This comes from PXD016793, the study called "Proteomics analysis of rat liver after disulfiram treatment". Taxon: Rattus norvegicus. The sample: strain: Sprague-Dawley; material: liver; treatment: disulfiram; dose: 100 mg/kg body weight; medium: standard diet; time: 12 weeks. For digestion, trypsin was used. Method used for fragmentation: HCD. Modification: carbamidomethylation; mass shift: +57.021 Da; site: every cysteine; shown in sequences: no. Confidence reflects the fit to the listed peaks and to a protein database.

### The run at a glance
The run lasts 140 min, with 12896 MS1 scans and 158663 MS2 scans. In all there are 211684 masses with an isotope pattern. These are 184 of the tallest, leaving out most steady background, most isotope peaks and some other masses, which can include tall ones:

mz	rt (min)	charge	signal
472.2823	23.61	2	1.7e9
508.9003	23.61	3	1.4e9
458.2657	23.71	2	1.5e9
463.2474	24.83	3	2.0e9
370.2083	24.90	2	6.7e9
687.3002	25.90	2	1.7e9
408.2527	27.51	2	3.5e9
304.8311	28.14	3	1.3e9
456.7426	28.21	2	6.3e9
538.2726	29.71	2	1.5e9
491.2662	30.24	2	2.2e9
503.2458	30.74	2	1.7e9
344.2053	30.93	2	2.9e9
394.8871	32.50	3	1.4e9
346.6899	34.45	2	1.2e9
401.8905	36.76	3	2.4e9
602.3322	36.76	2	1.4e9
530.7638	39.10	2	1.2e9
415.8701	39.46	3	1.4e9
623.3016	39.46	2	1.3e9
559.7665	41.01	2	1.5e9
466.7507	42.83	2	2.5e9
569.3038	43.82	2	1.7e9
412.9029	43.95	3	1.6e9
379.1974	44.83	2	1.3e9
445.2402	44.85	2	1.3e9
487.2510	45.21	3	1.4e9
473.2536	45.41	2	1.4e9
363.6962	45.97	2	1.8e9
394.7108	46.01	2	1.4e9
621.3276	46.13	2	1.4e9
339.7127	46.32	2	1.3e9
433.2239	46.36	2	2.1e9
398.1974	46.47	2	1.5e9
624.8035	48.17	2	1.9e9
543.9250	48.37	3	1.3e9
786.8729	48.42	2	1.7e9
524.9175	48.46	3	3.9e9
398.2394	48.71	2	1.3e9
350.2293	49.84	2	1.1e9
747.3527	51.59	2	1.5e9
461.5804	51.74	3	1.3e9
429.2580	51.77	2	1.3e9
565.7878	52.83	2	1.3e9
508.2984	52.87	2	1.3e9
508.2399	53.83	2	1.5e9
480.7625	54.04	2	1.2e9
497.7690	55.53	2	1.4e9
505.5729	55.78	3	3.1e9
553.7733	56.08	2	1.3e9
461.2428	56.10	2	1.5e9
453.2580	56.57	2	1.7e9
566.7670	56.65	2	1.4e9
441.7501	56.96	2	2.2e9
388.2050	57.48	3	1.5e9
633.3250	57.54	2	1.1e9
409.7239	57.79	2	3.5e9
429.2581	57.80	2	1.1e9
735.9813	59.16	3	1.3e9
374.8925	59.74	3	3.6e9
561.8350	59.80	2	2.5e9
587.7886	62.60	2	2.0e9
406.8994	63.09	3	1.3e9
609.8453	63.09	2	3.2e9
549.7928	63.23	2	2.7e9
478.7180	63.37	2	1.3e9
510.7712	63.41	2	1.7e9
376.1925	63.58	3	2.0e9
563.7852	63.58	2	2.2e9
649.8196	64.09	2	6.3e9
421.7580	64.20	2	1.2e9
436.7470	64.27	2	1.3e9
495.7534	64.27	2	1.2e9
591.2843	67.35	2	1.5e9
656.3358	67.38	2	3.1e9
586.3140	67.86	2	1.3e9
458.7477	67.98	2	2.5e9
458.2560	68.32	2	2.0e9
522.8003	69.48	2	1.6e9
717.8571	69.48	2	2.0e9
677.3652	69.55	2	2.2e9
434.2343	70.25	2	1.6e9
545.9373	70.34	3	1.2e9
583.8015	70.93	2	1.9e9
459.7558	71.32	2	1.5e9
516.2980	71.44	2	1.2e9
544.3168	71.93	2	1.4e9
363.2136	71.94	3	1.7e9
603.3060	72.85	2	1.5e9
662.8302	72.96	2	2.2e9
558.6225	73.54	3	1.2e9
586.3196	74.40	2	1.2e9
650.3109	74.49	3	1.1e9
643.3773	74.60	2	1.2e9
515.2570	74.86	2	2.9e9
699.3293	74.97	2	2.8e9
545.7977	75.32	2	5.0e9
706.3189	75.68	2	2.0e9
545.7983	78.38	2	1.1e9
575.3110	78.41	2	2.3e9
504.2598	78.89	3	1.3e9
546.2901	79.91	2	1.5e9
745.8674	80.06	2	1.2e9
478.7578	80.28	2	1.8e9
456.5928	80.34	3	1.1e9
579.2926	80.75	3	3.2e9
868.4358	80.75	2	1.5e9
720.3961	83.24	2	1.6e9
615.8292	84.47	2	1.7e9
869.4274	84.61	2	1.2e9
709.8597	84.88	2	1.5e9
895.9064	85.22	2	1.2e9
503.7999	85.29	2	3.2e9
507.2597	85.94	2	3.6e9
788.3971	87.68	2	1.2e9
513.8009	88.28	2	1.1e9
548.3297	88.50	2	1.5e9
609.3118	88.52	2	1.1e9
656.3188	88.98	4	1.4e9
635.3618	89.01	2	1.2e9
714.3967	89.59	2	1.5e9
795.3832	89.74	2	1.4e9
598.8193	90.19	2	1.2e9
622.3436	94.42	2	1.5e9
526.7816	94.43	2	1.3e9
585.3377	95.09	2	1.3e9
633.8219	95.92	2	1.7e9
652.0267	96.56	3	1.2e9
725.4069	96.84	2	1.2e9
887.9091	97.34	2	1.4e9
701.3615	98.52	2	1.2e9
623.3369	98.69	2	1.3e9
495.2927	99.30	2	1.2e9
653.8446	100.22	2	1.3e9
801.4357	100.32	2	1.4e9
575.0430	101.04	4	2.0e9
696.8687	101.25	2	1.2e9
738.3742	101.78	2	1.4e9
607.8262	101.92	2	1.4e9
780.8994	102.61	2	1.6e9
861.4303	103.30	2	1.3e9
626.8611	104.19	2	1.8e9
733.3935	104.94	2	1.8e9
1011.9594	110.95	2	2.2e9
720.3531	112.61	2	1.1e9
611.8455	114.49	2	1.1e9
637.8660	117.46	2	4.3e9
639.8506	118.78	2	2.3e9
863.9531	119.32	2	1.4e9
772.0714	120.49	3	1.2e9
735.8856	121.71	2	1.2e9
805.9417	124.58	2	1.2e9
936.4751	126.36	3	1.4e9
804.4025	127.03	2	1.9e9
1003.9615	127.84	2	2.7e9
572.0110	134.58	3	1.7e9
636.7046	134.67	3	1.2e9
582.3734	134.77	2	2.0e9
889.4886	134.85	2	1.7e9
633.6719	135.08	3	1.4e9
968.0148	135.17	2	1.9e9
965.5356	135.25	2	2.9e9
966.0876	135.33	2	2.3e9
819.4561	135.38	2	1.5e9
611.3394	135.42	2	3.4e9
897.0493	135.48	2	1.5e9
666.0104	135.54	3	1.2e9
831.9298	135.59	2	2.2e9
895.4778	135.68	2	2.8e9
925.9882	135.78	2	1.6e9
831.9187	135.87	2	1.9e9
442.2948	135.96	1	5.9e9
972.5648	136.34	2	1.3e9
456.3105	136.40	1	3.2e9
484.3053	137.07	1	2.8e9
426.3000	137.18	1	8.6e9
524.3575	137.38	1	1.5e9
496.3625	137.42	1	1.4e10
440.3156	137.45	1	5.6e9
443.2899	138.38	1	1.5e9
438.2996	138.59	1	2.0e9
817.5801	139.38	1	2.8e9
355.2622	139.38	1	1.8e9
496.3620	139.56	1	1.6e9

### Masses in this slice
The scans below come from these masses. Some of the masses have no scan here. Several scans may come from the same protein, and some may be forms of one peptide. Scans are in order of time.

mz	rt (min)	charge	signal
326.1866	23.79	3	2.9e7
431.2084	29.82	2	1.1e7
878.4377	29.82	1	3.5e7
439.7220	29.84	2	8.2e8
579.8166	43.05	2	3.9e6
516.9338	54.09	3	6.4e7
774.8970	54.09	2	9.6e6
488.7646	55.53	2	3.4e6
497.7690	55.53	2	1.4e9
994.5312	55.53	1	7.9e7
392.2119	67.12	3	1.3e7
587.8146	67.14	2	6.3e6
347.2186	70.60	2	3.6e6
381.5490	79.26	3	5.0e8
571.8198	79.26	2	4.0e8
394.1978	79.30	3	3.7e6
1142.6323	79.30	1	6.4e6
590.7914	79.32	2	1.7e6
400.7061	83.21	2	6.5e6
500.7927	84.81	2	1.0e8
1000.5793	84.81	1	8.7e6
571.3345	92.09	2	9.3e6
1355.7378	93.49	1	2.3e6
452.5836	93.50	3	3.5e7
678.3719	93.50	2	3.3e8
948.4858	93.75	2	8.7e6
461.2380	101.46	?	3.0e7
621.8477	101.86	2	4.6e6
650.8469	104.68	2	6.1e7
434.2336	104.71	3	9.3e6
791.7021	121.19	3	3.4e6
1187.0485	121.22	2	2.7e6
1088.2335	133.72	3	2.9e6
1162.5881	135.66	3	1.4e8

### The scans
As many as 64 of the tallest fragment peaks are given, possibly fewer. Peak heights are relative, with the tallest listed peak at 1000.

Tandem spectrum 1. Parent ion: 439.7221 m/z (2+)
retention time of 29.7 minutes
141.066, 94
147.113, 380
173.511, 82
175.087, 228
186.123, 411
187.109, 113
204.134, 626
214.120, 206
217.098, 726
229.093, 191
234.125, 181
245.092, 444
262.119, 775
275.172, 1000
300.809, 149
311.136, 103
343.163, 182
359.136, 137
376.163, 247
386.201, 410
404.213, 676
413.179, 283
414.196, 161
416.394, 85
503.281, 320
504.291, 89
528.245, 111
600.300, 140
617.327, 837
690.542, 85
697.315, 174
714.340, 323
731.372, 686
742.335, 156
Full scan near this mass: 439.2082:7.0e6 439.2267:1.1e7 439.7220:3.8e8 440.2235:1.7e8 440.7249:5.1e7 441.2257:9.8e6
Shortlist:
#1 FNNVEAGK (99%)
Source protein: Hydroxymethylglutaryl-CoA synthase, mitochondrial (Hmgcs2, P22791)
Explained peaks: {"147.113": "y1", "186.123": "y2-H2O", "187.109": "y2-NH3", "204.134": "y2", "214.120": "internal-NV", "229.093": "internal-NN", "234.125": "a2", "245.092": "b2-NH3", "262.119": "b2", "275.172": "y3", "343.163": "internal-NVE", "359.136": "b3-NH3", "376.163": "b3", "386.201": "y4-H2O", "404.213": "y4", "414.196": "internal-NVEA", "503.281": "y5", "600.300": "y6-NH3", "617.327": "y6", "714.340": "y7-NH3", "731.372": "y7"}

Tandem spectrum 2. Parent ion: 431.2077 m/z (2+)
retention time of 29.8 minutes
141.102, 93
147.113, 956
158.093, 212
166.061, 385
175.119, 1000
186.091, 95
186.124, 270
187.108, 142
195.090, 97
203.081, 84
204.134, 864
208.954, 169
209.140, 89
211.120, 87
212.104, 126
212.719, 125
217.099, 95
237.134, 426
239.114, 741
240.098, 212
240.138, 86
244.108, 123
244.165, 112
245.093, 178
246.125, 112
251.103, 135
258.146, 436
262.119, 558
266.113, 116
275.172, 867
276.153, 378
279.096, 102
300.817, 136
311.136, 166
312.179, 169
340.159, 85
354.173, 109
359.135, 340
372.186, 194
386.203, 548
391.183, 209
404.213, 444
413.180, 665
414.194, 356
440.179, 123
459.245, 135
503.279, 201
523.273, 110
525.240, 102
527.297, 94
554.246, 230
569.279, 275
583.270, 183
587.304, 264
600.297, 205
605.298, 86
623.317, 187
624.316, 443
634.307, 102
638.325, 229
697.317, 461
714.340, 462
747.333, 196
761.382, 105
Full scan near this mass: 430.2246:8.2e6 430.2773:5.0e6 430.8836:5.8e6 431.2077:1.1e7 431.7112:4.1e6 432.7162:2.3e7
Relative to scan 1, the neutral mass is about 17.03 Da lighter. The peaks in common include scan 1's b2, y1, y2, y3, y4 and y5. Shifted by that mass: scan 1's b3 to 359.135, y6 to 600.297, y7 to 714.340.
Shortlist:
#1 FNN(-nh3)VEAGK (90%)
Source protein: Hydroxymethylglutaryl-CoA synthase, mitochondrial (Hmgcs2, P22791)
Explained peaks: {"147.113": "y1", "186.124": "y2-H2O", "187.108": "y2-NH3", "204.134": "y2", "244.108": "b2-H2O", "245.093": "b2-NH3", "258.146": "y3-NH3", "262.119": "b2", "275.172": "y3", "311.136": "internal-NN(-nh3)V", "359.135": "b3", "386.203": "y4-H2O", "404.213": "y4", "440.179": "internal-NN(-nh3)VE", "503.279": "y5", "583.270": "y6-NH3", "600.297": "y6", "697.317": "y7-NH3", "714.340": "y7"}

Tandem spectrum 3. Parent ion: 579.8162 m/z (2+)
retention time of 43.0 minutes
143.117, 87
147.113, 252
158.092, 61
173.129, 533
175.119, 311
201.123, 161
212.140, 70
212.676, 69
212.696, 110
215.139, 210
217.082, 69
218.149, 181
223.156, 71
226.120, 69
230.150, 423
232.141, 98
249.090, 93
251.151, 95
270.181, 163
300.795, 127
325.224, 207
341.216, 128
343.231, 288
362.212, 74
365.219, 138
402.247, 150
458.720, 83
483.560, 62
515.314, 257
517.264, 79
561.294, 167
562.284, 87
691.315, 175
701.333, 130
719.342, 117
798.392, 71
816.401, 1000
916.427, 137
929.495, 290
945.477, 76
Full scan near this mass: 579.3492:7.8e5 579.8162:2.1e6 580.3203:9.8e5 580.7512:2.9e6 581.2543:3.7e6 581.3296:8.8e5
Shortlist:
#1 TKLPW(ox)DAVGR (70%)
#2 none of these (30%)
Source protein: Hydroxymethylglutaryl-CoA synthase, mitochondrial (Hmgcs2, P22791), if the peptide is right
Explained peaks: {"158.092": "y1-NH3", "175.119": "y1", "212.140": "b2-H2O", "230.150": "b2", "232.141": "y2", "325.224": "b3-H2O", "343.231": "b3", "402.247": "y4", "701.333": "y6-H2O", "719.342": "y6", "798.392": "y7-H2O", "816.401": "y7", "929.495": "y8"}

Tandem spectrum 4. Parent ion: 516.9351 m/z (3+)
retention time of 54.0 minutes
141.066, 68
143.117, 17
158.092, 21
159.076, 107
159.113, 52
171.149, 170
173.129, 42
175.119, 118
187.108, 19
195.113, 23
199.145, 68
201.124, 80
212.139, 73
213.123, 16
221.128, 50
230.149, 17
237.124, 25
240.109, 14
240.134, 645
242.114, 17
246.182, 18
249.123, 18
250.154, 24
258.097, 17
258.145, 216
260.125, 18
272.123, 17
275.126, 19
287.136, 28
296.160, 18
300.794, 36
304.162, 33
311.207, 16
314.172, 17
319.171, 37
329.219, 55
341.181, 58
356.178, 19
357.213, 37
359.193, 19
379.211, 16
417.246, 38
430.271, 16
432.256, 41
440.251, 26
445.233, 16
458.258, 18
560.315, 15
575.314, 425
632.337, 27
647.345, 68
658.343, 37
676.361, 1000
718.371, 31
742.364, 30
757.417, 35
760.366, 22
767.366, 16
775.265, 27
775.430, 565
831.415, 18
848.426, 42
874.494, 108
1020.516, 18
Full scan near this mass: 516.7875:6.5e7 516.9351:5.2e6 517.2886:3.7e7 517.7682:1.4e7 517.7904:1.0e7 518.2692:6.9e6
Shortlist:
#1 HHVALDSAASQLSGR (90%)
Source protein: Receptor expression-enhancing protein 6 (Reep6, Q5XI60)
Explained peaks: {"158.092": "y1-NH3", "175.119": "y1", "275.126": "b2", "319.171": "y3", "356.178": "b3-H2O", "432.256": "y4", "445.233": "b4", "560.315": "y5", "647.345": "y6", "718.371": "y7", "742.364": "b7-H2O", "760.366": "b7", "831.415": "b8"}
Probable co-eluting peptide: GTVVTGTLER (2+), giving b2 159.076, b3 258.145, y2 304.162, b4 357.213, y3 417.246, b5 458.258, y5 575.314, y6 676.361, y7 775.430, y8 874.494

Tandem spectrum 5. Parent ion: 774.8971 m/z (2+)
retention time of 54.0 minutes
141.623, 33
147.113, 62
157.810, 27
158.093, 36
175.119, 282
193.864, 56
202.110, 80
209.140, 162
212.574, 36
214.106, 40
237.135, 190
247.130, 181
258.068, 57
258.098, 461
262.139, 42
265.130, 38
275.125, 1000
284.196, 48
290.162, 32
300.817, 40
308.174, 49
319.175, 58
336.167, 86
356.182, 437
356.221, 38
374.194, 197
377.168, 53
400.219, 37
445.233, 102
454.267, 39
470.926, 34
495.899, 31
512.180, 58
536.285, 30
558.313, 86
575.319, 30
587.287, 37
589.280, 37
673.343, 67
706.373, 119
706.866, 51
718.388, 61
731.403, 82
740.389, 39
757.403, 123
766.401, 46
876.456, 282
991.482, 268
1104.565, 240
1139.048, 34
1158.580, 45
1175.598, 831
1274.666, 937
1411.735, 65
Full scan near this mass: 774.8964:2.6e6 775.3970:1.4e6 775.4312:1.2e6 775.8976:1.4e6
Same neutral mass as scan 4, at another charge and at about the same time. Recurring here: scan 4's b2, b4, y1, y3 and y7.
Shortlist:
#1 HHVALDSAASQLSGR (99%)
Source protein: Receptor expression-enhancing protein 6 (Reep6, Q5XI60)
Explained peaks: {"158.093": "y1-NH3", "175.119": "y1", "209.140": "internal-HV-CO", "237.135": "internal-HV", "247.130": "a2", "275.125": "b2", "284.196": "internal-VAL", "308.174": "internal-HVA", "319.175": "y3", "356.182": "b3-H2O", "374.194": "b3", "400.219": "internal-ASQL", "445.233": "b4", "558.313": "b5", "673.343": "b6", "706.373": "y14++", "718.388": "y7", "876.456": "y9", "991.482": "y10", "1104.565": "y11", "1158.580": "y12-NH3", "1175.598": "y12", "1274.666": "y13", "1411.735": "y14"}

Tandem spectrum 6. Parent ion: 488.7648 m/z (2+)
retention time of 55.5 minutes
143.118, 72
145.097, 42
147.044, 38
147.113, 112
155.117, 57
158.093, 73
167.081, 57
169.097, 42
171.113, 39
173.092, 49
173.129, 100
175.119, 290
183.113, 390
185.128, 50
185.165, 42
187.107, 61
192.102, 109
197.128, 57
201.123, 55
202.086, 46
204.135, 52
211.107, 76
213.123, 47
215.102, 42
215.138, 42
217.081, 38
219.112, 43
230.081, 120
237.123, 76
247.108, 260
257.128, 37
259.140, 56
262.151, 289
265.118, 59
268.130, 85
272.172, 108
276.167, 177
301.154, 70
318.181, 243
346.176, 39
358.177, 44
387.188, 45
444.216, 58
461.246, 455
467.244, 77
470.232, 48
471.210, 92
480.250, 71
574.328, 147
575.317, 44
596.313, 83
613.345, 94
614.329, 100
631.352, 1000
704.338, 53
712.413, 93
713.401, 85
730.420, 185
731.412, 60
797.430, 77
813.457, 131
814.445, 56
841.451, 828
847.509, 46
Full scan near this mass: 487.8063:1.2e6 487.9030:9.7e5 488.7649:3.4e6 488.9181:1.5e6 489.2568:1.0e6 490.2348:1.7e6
Shortlist:
#1 YT(-h2o)VGLGQTR (90%)
Source protein: Hydroxymethylglutaryl-CoA synthase, mitochondrial (Hmgcs2, P22791)
Explained peaks: {"143.118": "internal-GL-CO", "155.117": "internal-T(-h2o)V-CO", "158.093": "y1-NH3", "171.113": "internal-GL", "175.119": "y1", "183.113": "internal-T(-h2o)V", "219.112": "a2", "247.108": "b2", "259.140": "y2-NH3", "276.167": "y2", "318.181": "a3", "346.176": "b3", "444.216": "y4-NH3", "461.246": "y4", "480.250": "precursor-NH3++", "574.328": "y5", "613.345": "y6-H2O", "614.329": "y6-NH3", "631.352": "y6", "712.413": "y7-H2O", "730.420": "y7", "813.457": "y8"}

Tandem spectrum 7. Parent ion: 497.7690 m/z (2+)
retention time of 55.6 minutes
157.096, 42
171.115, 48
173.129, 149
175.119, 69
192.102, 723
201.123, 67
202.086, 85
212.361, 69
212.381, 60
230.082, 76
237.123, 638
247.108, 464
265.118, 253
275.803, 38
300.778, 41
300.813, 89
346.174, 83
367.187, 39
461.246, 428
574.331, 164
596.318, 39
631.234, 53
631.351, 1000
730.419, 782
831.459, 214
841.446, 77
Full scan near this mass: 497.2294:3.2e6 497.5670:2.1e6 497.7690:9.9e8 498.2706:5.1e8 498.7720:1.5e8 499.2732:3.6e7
Relative to scan 6, the neutral mass is about 18.01 Da heavier. Shared peaks include that scan's y1, y4, y5, y6 and y7. Shifted by that mass: scan 6's b2 to 265.118, y8 to 831.459.
Shortlist:
#1 YTVGLGQTR (99%)
Source protein: Hydroxymethylglutaryl-CoA synthase, mitochondrial (Hmgcs2, P22791)
Explained peaks: {"157.096": "internal-VG", "173.129": "internal-TV-CO", "175.119": "y1", "201.123": "internal-TV", "237.123": "a2", "247.108": "b2-H2O", "265.118": "b2", "346.174": "b3-H2O", "461.246": "y4", "574.331": "y5", "631.351": "y6", "730.419": "y7", "831.459": "y8"}

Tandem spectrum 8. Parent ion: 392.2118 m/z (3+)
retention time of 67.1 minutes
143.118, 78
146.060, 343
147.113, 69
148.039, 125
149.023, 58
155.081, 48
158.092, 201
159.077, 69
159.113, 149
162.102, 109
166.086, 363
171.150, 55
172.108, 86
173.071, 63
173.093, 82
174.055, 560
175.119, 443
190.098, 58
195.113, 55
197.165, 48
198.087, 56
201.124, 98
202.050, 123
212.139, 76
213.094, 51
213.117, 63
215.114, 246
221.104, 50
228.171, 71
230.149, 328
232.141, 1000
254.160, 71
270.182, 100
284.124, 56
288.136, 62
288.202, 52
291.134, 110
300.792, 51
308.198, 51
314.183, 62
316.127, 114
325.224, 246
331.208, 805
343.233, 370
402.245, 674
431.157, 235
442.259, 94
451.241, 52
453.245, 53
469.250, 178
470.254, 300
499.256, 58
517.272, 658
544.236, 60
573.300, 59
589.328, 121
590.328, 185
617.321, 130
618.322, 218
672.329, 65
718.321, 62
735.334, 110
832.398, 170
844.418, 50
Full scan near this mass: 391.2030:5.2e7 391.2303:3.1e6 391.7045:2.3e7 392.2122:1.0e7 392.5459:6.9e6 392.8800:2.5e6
Shortlist:
#1 TKLPW(diox)DAVGR (90%)
Source protein: Hydroxymethylglutaryl-CoA synthase, mitochondrial (Hmgcs2, P22791)
Explained peaks: {"158.092": "y1-NH3", "175.119": "y1", "212.139": "b2-H2O", "215.114": "y2-NH3", "230.149": "b2", "232.141": "y2", "288.136": "internal-PW(diox)-CO", "314.183": "y3-NH3", "316.127": "internal-PW(diox)", "325.224": "b3-H2O", "331.208": "y3", "343.233": "b3", "402.245": "y4", "431.157": "internal-PW(diox)D", "499.256": "y5-H2O", "517.272": "y5", "544.236": "internal-LPW(diox)D", "718.321": "y6-NH3", "735.334": "y6", "832.398": "y7", "844.418": "b7"}

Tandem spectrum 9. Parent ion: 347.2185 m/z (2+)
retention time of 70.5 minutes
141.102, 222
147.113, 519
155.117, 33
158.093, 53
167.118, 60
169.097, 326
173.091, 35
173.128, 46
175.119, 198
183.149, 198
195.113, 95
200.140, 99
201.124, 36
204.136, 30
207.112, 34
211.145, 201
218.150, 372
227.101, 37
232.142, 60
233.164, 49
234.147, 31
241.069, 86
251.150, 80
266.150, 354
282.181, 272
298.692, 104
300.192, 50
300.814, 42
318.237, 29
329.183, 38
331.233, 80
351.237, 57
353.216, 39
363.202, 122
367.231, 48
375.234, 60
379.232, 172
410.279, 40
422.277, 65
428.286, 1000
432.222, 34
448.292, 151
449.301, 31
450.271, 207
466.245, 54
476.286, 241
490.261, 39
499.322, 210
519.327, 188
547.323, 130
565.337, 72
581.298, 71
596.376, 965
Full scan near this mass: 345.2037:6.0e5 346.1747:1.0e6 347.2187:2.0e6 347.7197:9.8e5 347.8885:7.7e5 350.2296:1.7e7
Shortlist:
#1 PPAPLAK (99%)
Source protein: Hydroxymethylglutaryl-CoA synthase, mitochondrial (Hmgcs2, P22791)
Explained peaks: {"141.102": "internal-PA-CO", "147.113": "y1", "167.118": "a2", "169.097": "internal-PA", "183.149": "internal-PL-CO", "195.113": "b2", "200.140": "y2-H2O", "201.124": "y2-NH3", "211.145": "internal-PL", "218.150": "y2", "266.150": "b3", "282.181": "internal-APL", "298.692": "y6++", "331.233": "y3", "353.216": "internal-APLA", "363.202": "b4", "379.232": "internal-PAPL", "410.279": "y4-H2O", "428.286": "y4", "448.292": "a5", "450.271": "internal-PAPLA", "476.286": "b5", "499.322": "y5", "519.327": "a6", "547.323": "b6", "596.376": "y6"}

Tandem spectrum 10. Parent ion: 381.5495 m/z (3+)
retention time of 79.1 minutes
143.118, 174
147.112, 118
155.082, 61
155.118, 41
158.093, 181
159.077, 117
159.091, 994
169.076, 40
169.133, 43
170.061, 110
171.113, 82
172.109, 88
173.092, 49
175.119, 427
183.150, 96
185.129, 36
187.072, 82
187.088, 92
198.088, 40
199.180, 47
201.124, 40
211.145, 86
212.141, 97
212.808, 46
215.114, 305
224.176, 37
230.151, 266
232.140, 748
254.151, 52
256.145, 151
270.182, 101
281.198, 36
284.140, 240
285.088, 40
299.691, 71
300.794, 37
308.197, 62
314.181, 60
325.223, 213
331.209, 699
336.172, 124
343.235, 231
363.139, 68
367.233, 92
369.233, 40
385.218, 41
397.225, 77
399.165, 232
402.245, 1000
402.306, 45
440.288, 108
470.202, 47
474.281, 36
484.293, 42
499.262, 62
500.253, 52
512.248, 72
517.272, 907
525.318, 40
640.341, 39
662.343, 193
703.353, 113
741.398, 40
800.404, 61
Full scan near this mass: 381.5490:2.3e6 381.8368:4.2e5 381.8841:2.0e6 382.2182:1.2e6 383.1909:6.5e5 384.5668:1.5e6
Against scan 8, this peptide measures about 31.99 Da lighter. Shared peaks include that scan's b2, b3, y1, y2, y3, y4 and y5. Shifted by that mass: scan 8's y6 to 703.353, y7 to 800.404.
Shortlist:
#1 TKLPWDAVGR (99%)
Source protein: Hydroxymethylglutaryl-CoA synthase, mitochondrial (Hmgcs2, P22791)
Explained peaks: {"143.118": "internal-AV-CO", "158.093": "y1-NH3", "159.077": "internal-DA-CO", "159.091": "immonium W", "171.113": "internal-AV", "175.119": "y1", "183.150": "internal-LP-CO", "187.072": "internal-DA", "211.145": "internal-LP", "212.141": "b2-H2O", "215.114": "y2-NH3", "230.151": "b2", "232.140": "y2", "256.145": "internal-PW-CO", "284.140": "internal-PW", "314.181": "y3-NH3", "325.223": "b3-H2O", "331.209": "y3", "343.235": "b3", "385.218": "y4-NH3", "397.225": "internal-LPW", "399.165": "internal-PWD", "402.245": "y4", "440.288": "b4", "470.202": "internal-PWDA", "499.262": "y5-H2O", "500.253": "y5-NH3", "512.248": "internal-LPWD", "517.272": "y5", "525.318": "internal-KLPW", "703.353": "y6", "741.398": "b6", "800.404": "y7"}

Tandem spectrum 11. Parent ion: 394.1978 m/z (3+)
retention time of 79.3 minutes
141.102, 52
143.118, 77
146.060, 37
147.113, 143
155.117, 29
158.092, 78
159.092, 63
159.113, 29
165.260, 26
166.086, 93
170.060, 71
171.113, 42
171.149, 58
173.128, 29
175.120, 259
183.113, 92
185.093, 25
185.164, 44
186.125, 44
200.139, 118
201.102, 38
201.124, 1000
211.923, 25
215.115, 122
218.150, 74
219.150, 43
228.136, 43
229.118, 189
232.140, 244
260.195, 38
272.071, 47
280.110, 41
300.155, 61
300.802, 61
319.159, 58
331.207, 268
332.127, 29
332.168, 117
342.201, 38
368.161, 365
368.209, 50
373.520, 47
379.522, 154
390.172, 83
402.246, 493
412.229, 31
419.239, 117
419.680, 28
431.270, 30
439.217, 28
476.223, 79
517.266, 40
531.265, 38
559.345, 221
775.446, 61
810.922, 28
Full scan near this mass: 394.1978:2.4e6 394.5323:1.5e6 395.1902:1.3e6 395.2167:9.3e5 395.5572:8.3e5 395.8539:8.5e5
Relative to scan 10, the neutral mass is about 37.94 Da heavier. Recurring here: that scan's y1, y2, y3 and y4.
Shortlist:
#1 TKLPWDAVGR, carrying a calcium ion in place of two protons (+37.947 Da) at an undetermined site (90%)
Source protein: Hydroxymethylglutaryl-CoA synthase, mitochondrial (Hmgcs2, P22791)
Explained peaks: {"158.092": "y1-NH3", "159.092": "immonium W", "175.120": "y1", "215.115": "y2-NH3", "228.136": "internal-AVG", "232.140": "y2", "331.207": "y3", "390.172": "b6++", "402.246": "y4", "419.680": "y7++", "476.223": "y8++", "531.265": "y9-H2O++"}

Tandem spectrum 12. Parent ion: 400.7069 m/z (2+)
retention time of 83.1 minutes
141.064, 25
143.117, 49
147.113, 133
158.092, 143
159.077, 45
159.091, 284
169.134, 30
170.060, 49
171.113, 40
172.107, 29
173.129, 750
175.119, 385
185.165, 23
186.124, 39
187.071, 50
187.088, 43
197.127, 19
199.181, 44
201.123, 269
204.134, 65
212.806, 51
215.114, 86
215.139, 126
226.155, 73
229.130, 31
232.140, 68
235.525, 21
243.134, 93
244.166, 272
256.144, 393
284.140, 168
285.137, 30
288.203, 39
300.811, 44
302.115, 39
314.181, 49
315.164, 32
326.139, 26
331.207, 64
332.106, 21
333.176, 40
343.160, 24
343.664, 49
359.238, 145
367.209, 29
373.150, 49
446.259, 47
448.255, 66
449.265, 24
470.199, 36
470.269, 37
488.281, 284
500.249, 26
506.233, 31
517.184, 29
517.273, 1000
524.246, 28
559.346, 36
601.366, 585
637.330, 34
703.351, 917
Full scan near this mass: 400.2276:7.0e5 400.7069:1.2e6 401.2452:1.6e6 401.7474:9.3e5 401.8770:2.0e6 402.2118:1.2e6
Relative to scan 10, the neutral mass is about 342.23 Da lighter. The peaks in common include scan 10's y1, y2, y3, y5 and y6.
Shortlist:
#1 PWDAVGR (95%)
Source protein: Hydroxymethylglutaryl-CoA synthase, mitochondrial (Hmgcs2, P22791)
Explained peaks: {"143.117": "internal-AV-CO", "158.092": "y1-NH3", "159.077": "internal-DA-CO", "159.091": "immonium W", "171.113": "internal-AV", "175.119": "y1", "187.071": "internal-DA", "215.114": "y2-NH3", "232.140": "y2", "256.144": "a2", "284.140": "b2", "302.115": "internal-WD", "314.181": "y3-NH3", "331.207": "y3", "343.160": "internal-DAVG", "343.664": "y6-NH3++", "373.150": "internal-WDA", "470.199": "b4", "500.249": "y5-NH3", "517.273": "y5", "703.351": "y6"}

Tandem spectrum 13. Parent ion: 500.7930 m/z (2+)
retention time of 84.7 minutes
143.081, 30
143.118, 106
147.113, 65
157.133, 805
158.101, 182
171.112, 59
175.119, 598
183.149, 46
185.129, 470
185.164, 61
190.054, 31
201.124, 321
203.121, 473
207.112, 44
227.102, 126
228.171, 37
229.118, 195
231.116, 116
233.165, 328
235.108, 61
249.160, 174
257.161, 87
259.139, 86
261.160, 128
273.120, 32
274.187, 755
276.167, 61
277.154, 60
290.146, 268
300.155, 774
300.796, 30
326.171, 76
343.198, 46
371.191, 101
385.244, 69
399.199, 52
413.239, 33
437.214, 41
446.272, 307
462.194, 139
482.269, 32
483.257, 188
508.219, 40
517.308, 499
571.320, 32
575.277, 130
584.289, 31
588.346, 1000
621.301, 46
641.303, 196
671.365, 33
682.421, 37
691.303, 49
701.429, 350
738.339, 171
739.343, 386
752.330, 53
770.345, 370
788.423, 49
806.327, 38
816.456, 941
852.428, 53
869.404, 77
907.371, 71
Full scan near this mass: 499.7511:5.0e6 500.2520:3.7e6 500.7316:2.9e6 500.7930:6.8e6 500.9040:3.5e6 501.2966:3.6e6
Shortlist:
#1 ALDIAAGITR (99%)
Source protein: Receptor expression-enhancing protein 6 (Reep6, Q5XI60)
Explained peaks: {"143.081": "internal-AA", "143.118": "internal-GI-CO", "157.133": "a2", "171.112": "internal-GI", "175.119": "y1", "185.129": "b2", "201.124": "internal-LD-CO", "229.118": "internal-LD", "259.139": "y2-NH3", "276.167": "y2", "300.155": "b3", "343.198": "internal-AGIT", "371.191": "internal-DIAA", "385.244": "a4", "413.239": "b4", "446.272": "y4", "517.308": "y5", "571.320": "y6-NH3", "588.346": "y6", "701.429": "y7", "816.456": "y8"}

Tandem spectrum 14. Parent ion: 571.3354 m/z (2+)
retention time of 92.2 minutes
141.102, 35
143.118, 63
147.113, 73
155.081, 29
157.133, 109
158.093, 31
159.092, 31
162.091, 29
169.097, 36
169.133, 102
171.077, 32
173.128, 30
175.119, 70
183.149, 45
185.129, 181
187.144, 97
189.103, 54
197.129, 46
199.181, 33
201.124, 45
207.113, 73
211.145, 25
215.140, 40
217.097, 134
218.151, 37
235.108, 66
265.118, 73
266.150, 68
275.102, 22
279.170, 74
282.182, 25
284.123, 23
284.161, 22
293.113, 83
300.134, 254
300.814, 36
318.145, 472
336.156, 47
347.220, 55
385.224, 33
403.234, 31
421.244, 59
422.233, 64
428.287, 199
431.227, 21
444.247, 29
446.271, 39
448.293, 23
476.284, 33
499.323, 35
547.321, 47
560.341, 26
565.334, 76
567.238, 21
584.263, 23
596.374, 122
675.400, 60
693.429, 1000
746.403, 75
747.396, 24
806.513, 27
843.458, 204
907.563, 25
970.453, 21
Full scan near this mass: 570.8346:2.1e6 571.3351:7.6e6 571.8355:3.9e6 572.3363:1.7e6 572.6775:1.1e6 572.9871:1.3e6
Against scan 9, this peptide measures about 448.23 Da heavier. The peaks in common include that scan's y1, y2, y4, y5 and y6.
Shortlist:
#1 FSTIPPAPLAK (99%)
Source protein: Hydroxymethylglutaryl-CoA synthase, mitochondrial (Hmgcs2, P22791)
Explained peaks: {"141.102": "internal-PA-CO", "147.113": "y1", "157.133": "internal-LA-CO", "169.097": "internal-PA", "183.149": "internal-IP-CO", "185.129": "internal-LA", "187.144": "internal-TI-CO", "197.129": "internal-TI-H2O", "201.124": "y2-NH3", "207.113": "a2", "211.145": "internal-IP", "215.140": "internal-TI", "217.097": "b2-H2O", "218.151": "y2", "235.108": "b2", "266.150": "internal-PPA", "282.182": "internal-APL", "318.145": "b3-H2O", "336.156": "b3", "347.220": "y7++", "428.287": "y4", "431.227": "b4-H2O", "476.284": "internal-PPAPL", "499.323": "y5", "547.321": "internal-PPAPLA", "596.374": "y6", "693.429": "y7", "806.513": "y8", "907.563": "y9"}

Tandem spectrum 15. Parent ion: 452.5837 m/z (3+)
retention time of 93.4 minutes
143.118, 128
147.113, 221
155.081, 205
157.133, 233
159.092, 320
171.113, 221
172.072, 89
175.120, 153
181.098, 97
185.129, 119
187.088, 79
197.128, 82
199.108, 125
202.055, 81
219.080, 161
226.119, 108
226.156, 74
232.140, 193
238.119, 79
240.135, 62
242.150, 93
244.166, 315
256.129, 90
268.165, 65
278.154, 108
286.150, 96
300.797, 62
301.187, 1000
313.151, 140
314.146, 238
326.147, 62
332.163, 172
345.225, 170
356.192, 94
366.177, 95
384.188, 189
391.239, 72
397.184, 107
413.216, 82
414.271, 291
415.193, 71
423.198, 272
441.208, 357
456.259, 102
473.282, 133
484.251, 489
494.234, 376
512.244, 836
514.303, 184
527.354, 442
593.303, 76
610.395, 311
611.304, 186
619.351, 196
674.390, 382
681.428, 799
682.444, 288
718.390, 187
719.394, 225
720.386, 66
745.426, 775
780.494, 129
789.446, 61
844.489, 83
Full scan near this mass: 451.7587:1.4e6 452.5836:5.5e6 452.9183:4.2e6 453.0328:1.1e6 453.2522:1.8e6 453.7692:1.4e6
Shortlist:
#1 PTGGAGAVAM(ox)LIGPK (99%)
Source protein: Hydroxymethylglutaryl-CoA synthase, mitochondrial (Hmgcs2, P22791)
Explained peaks: {"147.113": "y1", "155.081": "internal-GP", "171.113": "a2", "181.098": "b2-H2O", "199.108": "b2", "219.080": "internal-AM(ox)", "226.156": "y2-H2O", "238.119": "b3-H2O", "242.150": "internal-AVA", "244.166": "y2", "256.129": "b3", "268.165": "internal-IGP", "301.187": "y3", "313.151": "b4", "332.163": "internal-AM(ox)L", "356.192": "a5", "366.177": "b5-H2O", "384.188": "b5", "413.216": "a6", "414.271": "y4", "423.198": "b6-H2O", "441.208": "b6", "484.251": "a7", "494.234": "b7-H2O", "512.244": "b7", "527.354": "y5", "593.303": "b8-H2O", "610.395": "y6-CH4SO", "674.390": "y6", "681.428": "y7-CH4SO", "745.426": "y7", "780.494": "y8-CH4SO", "844.489": "y8"}

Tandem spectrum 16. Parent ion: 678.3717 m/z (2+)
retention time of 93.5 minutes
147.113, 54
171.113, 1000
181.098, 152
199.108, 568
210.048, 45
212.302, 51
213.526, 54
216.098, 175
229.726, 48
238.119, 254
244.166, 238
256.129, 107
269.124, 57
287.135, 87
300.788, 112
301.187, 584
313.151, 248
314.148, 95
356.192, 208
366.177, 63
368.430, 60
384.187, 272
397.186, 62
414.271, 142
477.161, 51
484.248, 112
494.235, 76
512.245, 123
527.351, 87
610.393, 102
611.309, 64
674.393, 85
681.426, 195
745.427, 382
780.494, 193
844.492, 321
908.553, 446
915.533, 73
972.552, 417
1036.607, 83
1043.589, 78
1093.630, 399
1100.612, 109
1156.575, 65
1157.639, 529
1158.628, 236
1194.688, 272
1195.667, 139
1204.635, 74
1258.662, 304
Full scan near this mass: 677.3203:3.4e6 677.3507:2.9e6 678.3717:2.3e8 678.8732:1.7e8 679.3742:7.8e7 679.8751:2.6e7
Same neutral mass as scan 15, at another charge and at about the same time. Recurring here: that scan's y1, y2, y3, y4, y5, y6, y7 and y8.
Shortlist:
#1 PTGGAGAVAM(ox)LIGPK (99%)
Source protein: Hydroxymethylglutaryl-CoA synthase, mitochondrial (Hmgcs2, P22791)
Explained peaks: {"147.113": "y1", "171.113": "a2", "181.098": "b2-H2O", "199.108": "b2", "216.098": "internal-TGG", "238.119": "b3-H2O", "244.166": "y2", "256.129": "b3", "287.135": "internal-TGGA", "301.187": "y3", "313.151": "b4", "356.192": "a5", "366.177": "b5-H2O", "384.187": "b5", "414.271": "y4", "484.248": "a7", "494.235": "b7-H2O", "512.245": "b7", "527.351": "y5", "610.393": "y6-CH4SO", "611.309": "b8", "674.393": "y6", "681.426": "y7-CH4SO", "745.427": "y7", "780.494": "y8-CH4SO", "844.492": "y8", "908.553": "y10-CH4SO", "915.533": "y9", "972.552": "y10", "1043.589": "y11", "1093.630": "y13-CH4SO", "1100.612": "y12", "1157.639": "y13", "1194.688": "y14-CH4SO"}

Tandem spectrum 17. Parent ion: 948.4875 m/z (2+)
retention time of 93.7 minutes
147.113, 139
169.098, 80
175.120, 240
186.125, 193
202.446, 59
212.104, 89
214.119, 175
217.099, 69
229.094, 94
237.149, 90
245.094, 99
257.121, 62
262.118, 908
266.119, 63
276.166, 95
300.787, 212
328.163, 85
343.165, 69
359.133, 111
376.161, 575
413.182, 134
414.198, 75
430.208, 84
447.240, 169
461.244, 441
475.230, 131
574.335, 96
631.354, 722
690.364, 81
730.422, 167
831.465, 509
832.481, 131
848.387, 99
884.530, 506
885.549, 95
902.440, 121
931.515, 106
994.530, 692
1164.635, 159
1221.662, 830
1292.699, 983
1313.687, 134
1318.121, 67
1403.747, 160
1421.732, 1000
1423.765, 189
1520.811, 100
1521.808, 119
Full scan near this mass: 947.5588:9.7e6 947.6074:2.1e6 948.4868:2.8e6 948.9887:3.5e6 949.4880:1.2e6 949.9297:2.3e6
Compared with scan 7, the neutral mass is about 901.44 Da heavier. Shared peaks include scan 7's y1, y4, y5, y6, y7 and y8.
Shortlist:
#1 FNNVEAGK(ac)YTVGLGQTR (90%)
Source protein: Hydroxymethylglutaryl-CoA synthase, mitochondrial (Hmgcs2, P22791)
Explained peaks: {"175.120": "y1", "186.125": "internal-NV-CO", "214.119": "internal-NV", "229.094": "internal-NN", "245.094": "b2-NH3", "262.118": "b2", "276.166": "y2", "328.163": "internal-NNV", "359.133": "b3-NH3", "376.161": "b3", "414.198": "internal-NVEA", "461.244": "y4", "475.230": "b4", "574.335": "y5", "631.354": "y6", "730.422": "y7", "831.465": "y8", "902.440": "b8", "994.530": "y9", "1164.635": "y10", "1221.662": "y11", "1292.699": "y12", "1403.747": "y13-H2O", "1421.732": "y13", "1520.811": "y14", "1521.808": "y14 iso1"}

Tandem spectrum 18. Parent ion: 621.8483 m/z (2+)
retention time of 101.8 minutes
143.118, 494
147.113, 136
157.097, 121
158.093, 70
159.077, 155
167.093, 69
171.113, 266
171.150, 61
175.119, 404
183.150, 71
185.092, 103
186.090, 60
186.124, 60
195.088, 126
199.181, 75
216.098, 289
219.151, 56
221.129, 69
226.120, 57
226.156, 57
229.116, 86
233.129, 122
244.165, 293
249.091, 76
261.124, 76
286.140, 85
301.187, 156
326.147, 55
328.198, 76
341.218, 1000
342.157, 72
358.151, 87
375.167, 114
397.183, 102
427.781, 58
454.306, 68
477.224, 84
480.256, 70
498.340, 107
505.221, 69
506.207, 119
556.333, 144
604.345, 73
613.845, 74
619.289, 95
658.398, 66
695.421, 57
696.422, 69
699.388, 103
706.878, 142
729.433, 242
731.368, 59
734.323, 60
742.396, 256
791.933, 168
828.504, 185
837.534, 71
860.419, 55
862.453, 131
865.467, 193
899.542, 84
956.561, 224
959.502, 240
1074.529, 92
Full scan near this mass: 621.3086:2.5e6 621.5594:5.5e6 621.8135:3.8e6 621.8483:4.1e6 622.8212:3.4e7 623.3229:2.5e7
Against scan 16, the neutral mass is about 113.05 Da lighter. Shared peaks include scan 16's y1, y2 and y3.
Shortlist:
#1 TGGAGAVAMLIGPK (99%)
Source protein: Hydroxymethylglutaryl-CoA synthase, mitochondrial (Hmgcs2, P22791)
Explained peaks: {"147.113": "y1", "159.077": "b2", "216.098": "b3", "226.156": "y2-H2O", "244.165": "y2", "301.187": "y3", "326.147": "b5-H2O", "397.183": "b6-H2O", "658.398": "y6", "729.433": "y7", "828.504": "y8", "899.542": "y9", "956.561": "y10"}

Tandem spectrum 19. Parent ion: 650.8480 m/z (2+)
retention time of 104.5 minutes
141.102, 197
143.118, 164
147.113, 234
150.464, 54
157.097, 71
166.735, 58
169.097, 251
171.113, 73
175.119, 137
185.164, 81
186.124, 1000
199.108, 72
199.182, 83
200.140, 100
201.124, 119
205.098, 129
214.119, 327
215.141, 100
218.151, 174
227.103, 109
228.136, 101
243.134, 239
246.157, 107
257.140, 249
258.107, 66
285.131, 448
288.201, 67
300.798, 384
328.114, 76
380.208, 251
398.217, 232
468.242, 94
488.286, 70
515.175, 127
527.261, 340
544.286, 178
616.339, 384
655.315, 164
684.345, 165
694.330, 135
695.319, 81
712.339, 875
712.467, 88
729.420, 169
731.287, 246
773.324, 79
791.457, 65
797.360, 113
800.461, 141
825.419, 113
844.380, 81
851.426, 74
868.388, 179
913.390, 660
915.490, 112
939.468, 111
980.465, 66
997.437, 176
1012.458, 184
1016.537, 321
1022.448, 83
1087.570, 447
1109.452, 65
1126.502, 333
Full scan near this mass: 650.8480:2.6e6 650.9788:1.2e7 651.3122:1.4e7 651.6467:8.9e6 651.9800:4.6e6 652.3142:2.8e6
Shortlist:
#1 NVATDALGALEAR (99%)
Source protein: Receptor expression-enhancing protein 6 (Reep6, Q5XI60)
Explained peaks: {"175.119": "y1", "186.124": "a2", "214.119": "b2", "246.157": "y2", "488.286": "y4", "544.286": "y11++", "616.339": "y6", "729.420": "y7", "800.461": "y8", "915.490": "y9", "1016.537": "y10", "1087.570": "y11"}

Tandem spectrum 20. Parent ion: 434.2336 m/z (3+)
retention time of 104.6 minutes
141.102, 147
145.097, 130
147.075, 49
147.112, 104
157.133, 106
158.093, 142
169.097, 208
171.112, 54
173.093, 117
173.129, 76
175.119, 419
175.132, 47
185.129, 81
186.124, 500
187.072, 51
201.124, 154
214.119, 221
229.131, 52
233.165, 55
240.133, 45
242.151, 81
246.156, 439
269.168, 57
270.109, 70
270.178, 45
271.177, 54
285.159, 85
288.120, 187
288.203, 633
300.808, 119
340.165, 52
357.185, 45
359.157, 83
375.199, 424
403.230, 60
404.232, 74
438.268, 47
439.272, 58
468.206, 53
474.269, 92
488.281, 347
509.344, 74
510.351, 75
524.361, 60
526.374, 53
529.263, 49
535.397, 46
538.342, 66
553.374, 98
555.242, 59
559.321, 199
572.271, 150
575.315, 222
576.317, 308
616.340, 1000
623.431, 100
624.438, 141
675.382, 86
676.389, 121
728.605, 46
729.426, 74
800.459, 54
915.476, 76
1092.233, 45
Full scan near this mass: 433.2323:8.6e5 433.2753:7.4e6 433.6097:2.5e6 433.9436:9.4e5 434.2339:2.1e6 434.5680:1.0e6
The same neutral mass as scan 19, at another charge and at about the same time. The peaks in common include that scan's b2, y1, y2, y4, y6, y7, y8 and y9.
Shortlist:
#1 NVATDALGALEAR (99%)
Source protein: Receptor expression-enhancing protein 6 (Reep6, Q5XI60)
Explained peaks: {"145.097": "internal-AT-CO", "157.133": "internal-AL-CO", "158.093": "y1-NH3", "171.112": "internal-VA", "173.093": "internal-AT", "175.119": "y1", "185.129": "internal-AL", "186.124": "a2", "187.072": "internal-DA", "214.119": "b2", "229.131": "y2-NH3", "242.151": "internal-ALG", "246.156": "y2", "270.109": "internal-ATD-H2O", "285.159": "b3", "288.120": "internal-ATD", "357.185": "y3-H2O", "359.157": "internal-ATDA", "375.199": "y3", "488.281": "y4", "555.242": "b6-NH3", "559.321": "y5", "572.271": "b6", "616.340": "y6", "729.426": "y7", "800.459": "y8", "915.476": "y9"}

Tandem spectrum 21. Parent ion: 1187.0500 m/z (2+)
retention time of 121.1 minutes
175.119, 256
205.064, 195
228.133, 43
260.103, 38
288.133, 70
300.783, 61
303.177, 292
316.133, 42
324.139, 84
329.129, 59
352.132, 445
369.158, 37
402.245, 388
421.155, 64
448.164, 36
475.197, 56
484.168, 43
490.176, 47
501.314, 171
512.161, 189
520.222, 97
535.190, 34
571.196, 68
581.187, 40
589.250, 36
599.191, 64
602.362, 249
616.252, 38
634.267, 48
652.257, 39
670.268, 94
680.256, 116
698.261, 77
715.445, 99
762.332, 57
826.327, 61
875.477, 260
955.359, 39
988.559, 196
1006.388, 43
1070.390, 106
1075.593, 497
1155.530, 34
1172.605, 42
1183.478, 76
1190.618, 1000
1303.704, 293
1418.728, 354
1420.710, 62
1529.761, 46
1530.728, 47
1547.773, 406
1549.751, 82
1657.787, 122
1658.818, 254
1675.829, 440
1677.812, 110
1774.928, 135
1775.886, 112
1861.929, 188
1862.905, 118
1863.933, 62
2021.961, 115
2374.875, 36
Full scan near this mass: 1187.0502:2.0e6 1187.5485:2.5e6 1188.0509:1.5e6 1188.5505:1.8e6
Shortlist:
#1 M(ox)GFCSVQEDIN(deam)SLCLTVVQR (99%)
Source protein: Hydroxymethylglutaryl-CoA synthase, mitochondrial (Hmgcs2, P22791)
Explained peaks: {"175.119": "y1", "205.064": "b2", "228.133": "internal-VQ", "288.133": "b3-CH4SO", "303.177": "y2", "324.139": "a3", "352.132": "b3", "402.245": "y3", "448.164": "b4-CH4SO", "475.197": "internal-CSVQ", "484.168": "a4", "501.314": "y4", "512.161": "b4", "571.196": "a5", "581.187": "b5-H2O", "599.191": "b5", "602.362": "y5", "634.267": "b6-CH4SO", "670.268": "a6", "680.256": "b6-H2O", "698.261": "b6", "715.445": "y6", "826.327": "b7", "875.477": "y7", "955.359": "b8", "988.559": "y8", "1006.388": "b9-CH4SO", "1070.390": "b9", "1075.593": "y9", "1172.605": "y10-H2O", "1183.478": "b10", "1190.618": "y10", "1303.704": "y11", "1418.728": "y12", "1529.761": "y13-H2O", "1547.773": "y13", "1675.829": "y14", "1861.929": "y16", "2021.961": "y17"}

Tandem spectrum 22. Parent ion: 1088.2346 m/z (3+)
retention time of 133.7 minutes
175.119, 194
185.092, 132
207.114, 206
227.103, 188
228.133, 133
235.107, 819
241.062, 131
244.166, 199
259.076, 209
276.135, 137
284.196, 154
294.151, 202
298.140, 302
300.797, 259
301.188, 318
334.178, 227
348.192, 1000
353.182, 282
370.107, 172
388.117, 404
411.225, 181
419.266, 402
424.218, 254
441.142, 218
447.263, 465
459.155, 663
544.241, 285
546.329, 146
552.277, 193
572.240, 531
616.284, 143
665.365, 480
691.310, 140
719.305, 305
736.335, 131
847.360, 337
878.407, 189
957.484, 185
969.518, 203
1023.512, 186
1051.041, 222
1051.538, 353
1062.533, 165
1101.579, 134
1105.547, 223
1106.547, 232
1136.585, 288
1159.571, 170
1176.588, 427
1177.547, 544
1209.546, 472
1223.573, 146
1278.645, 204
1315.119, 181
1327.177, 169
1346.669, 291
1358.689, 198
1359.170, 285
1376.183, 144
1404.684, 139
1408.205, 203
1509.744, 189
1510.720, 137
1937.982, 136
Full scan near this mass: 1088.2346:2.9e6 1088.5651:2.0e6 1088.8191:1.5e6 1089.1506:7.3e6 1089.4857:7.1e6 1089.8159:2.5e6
Shortlist:
#1 YALVVCGDIAVYPSGNARPTGGAGAVAM(ox)LIGPK with an M+1 precursor (85%)
#2 none of these (15%)
Source protein: Hydroxymethylglutaryl-CoA synthase, mitochondrial (Hmgcs2, P22791)
Explained peaks: {"207.114": "a2", "228.133": "internal-GAV", "235.107": "b2", "244.166": "y2", "284.196": "internal-ALV", "301.188": "y3", "334.178": "internal-AVY", "348.192": "b3", "419.266": "a4", "447.263": "b4", "546.329": "b5", "878.407": "b8", "969.518": "y21++", "1051.041": "y22++", "1051.538": "y22++ iso1", "1062.533": "b10", "1136.585": "b23-H2O++", "1278.645": "y27++", "1358.689": "y28++", "1359.170": "b28-H2O++", "1408.205": "y29++", "1509.744": "b31++"}

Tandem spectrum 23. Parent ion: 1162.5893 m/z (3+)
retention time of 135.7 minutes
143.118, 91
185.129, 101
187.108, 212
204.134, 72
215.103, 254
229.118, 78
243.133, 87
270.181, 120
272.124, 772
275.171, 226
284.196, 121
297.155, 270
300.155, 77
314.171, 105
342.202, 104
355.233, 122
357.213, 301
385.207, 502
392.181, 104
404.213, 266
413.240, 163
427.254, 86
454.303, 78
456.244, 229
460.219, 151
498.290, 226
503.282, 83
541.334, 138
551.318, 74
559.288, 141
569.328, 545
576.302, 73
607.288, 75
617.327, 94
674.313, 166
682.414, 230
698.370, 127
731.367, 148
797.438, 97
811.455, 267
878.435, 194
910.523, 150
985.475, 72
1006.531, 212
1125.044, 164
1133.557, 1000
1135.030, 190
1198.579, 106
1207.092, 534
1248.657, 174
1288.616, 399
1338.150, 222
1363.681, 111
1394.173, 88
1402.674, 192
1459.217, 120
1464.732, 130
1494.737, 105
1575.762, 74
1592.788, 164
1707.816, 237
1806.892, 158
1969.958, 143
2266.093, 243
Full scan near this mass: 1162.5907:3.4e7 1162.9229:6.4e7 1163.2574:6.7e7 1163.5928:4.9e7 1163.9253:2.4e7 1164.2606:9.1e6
Against scan 1, the neutral mass is about 2607.32 Da heavier. Recurring here: that scan's y2, y3, y4, y5, y6 and y7.
Shortlist:
#1 DVGILALEVYFPAQYVDQTDLEKFNNVEAGK (99%)
Source protein: Hydroxymethylglutaryl-CoA synthase, mitochondrial (Hmgcs2, P22791)
Explained peaks: {"185.129": "internal-LA", "187.108": "a2", "204.134": "y2", "215.103": "b2", "229.118": "internal-EV", "243.133": "internal-LE", "270.181": "internal-VGI", "272.124": "b3", "275.171": "y3", "284.196": "internal-GIL", "297.155": "internal-PAQ", "300.155": "internal-VEA", "314.171": "internal-ALE", "342.202": "internal-LEV", "355.233": "internal-GILA", "357.213": "a4", "385.207": "b4", "392.181": "internal-EVY", "404.213": "y4", "413.240": "internal-ALEV", "427.254": "internal-LALE", "460.219": "internal-PAQY", "498.290": "b5", "503.282": "y5", "541.334": "a6", "551.318": "b6-H2O", "559.288": "y10-H2O++", "569.328": "b6", "617.327": "y6", "674.313": "internal-PAQYVD", "682.414": "b7", "731.367": "y7", "811.455": "b8", "878.435": "y8", "910.523": "b9", "985.475": "y17++", "1006.531": "y9", "1125.044": "y20-NH3++", "1133.557": "y20++", "1198.579": "y21-NH3++", "1207.092": "y21++", "1248.657": "y11", "1288.616": "y22++", "1338.150": "y23++", "1363.681": "y12", "1402.674": "y24++", "1459.217": "y25++", "1464.732": "y13", "1494.737": "y26++", "1575.762": "y14-NH3", "1592.788": "y14", "1707.816": "y15", "1806.892": "y16", "1969.958": "y17", "2266.093": "y20"}

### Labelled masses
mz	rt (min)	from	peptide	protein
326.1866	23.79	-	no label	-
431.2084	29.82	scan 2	FNN(-nh3)VEAGK	Hmgcs2
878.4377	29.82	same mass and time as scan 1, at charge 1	FNNVEAGK	Hmgcs2
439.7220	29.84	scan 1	FNNVEAGK	Hmgcs2
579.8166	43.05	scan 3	TKLPW(ox)DAVGR (uncertain)	Hmgcs2, if the peptide is right
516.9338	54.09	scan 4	HHVALDSAASQLSGR	Reep6
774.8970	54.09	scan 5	HHVALDSAASQLSGR	Reep6
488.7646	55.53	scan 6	YT(-h2o)VGLGQTR	Hmgcs2
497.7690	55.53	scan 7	YTVGLGQTR	Hmgcs2
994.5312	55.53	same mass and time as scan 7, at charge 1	YTVGLGQTR	Hmgcs2
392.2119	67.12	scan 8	TKLPW(diox)DAVGR	Hmgcs2
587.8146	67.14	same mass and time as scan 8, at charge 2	TKLPW(diox)DAVGR	Hmgcs2
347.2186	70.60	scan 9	PPAPLAK	Hmgcs2
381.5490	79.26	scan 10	TKLPWDAVGR	Hmgcs2
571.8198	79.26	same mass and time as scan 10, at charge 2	TKLPWDAVGR	Hmgcs2
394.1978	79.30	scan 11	TKLPWDAVGR with a calcium ion in place of two protons (+37.947 Da) (unlocalised)	Hmgcs2
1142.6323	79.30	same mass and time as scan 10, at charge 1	TKLPWDAVGR	Hmgcs2
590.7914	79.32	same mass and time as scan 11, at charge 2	TKLPWDAVGR plus a calcium ion in place of two protons (+37.947 Da), site not determined	Hmgcs2
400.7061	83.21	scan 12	PWDAVGR	Hmgcs2
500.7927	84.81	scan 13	ALDIAAGITR	Reep6
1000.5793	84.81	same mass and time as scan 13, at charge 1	ALDIAAGITR	Reep6
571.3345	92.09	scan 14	FSTIPPAPLAK	Hmgcs2
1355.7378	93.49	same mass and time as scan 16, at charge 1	PTGGAGAVAM(ox)LIGPK	Hmgcs2
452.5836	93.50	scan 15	PTGGAGAVAM(ox)LIGPK	Hmgcs2
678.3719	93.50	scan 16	PTGGAGAVAM(ox)LIGPK	Hmgcs2
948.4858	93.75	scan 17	FNNVEAGK(ac)YTVGLGQTR	Hmgcs2
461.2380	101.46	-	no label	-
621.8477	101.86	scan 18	TGGAGAVAMLIGPK	Hmgcs2
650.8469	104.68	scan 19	NVATDALGALEAR	Reep6
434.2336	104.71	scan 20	NVATDALGALEAR	Reep6
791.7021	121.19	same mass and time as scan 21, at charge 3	M(ox)GFCSVQEDIN(deam)SLCLTVVQR	Hmgcs2
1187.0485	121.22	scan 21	M(ox)GFCSVQEDIN(deam)SLCLTVVQR	Hmgcs2
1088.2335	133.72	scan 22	YALVVCGDIAVYPSGNARPTGGAGAVAM(ox)LIGPK with an M+1 precursor	Hmgcs2
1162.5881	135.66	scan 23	DVGILALEVYFPAQYVDQTDLEKFNNVEAGK	Hmgcs2

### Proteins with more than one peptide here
- Scans 1, 2, 6, 7, 8, 9, 10, 11, 12, 14, 15, 16, 17, 18, 21, 22 and 23: 12 peptides of Hydroxymethylglutaryl-CoA synthase, mitochondrial (Hmgcs2, P22791). These scans cover residues 36-46, 53-112, 117-126 and 189-221 of its 508 residues. Scan 3 may belong here too.
- Scans 4, 5, 13, 19 and 20: 3 peptides of Receptor expression-enhancing protein 6 (Reep6, Q5XI60). These scans cover residues 16-28 and 147-171 of its 211 residues.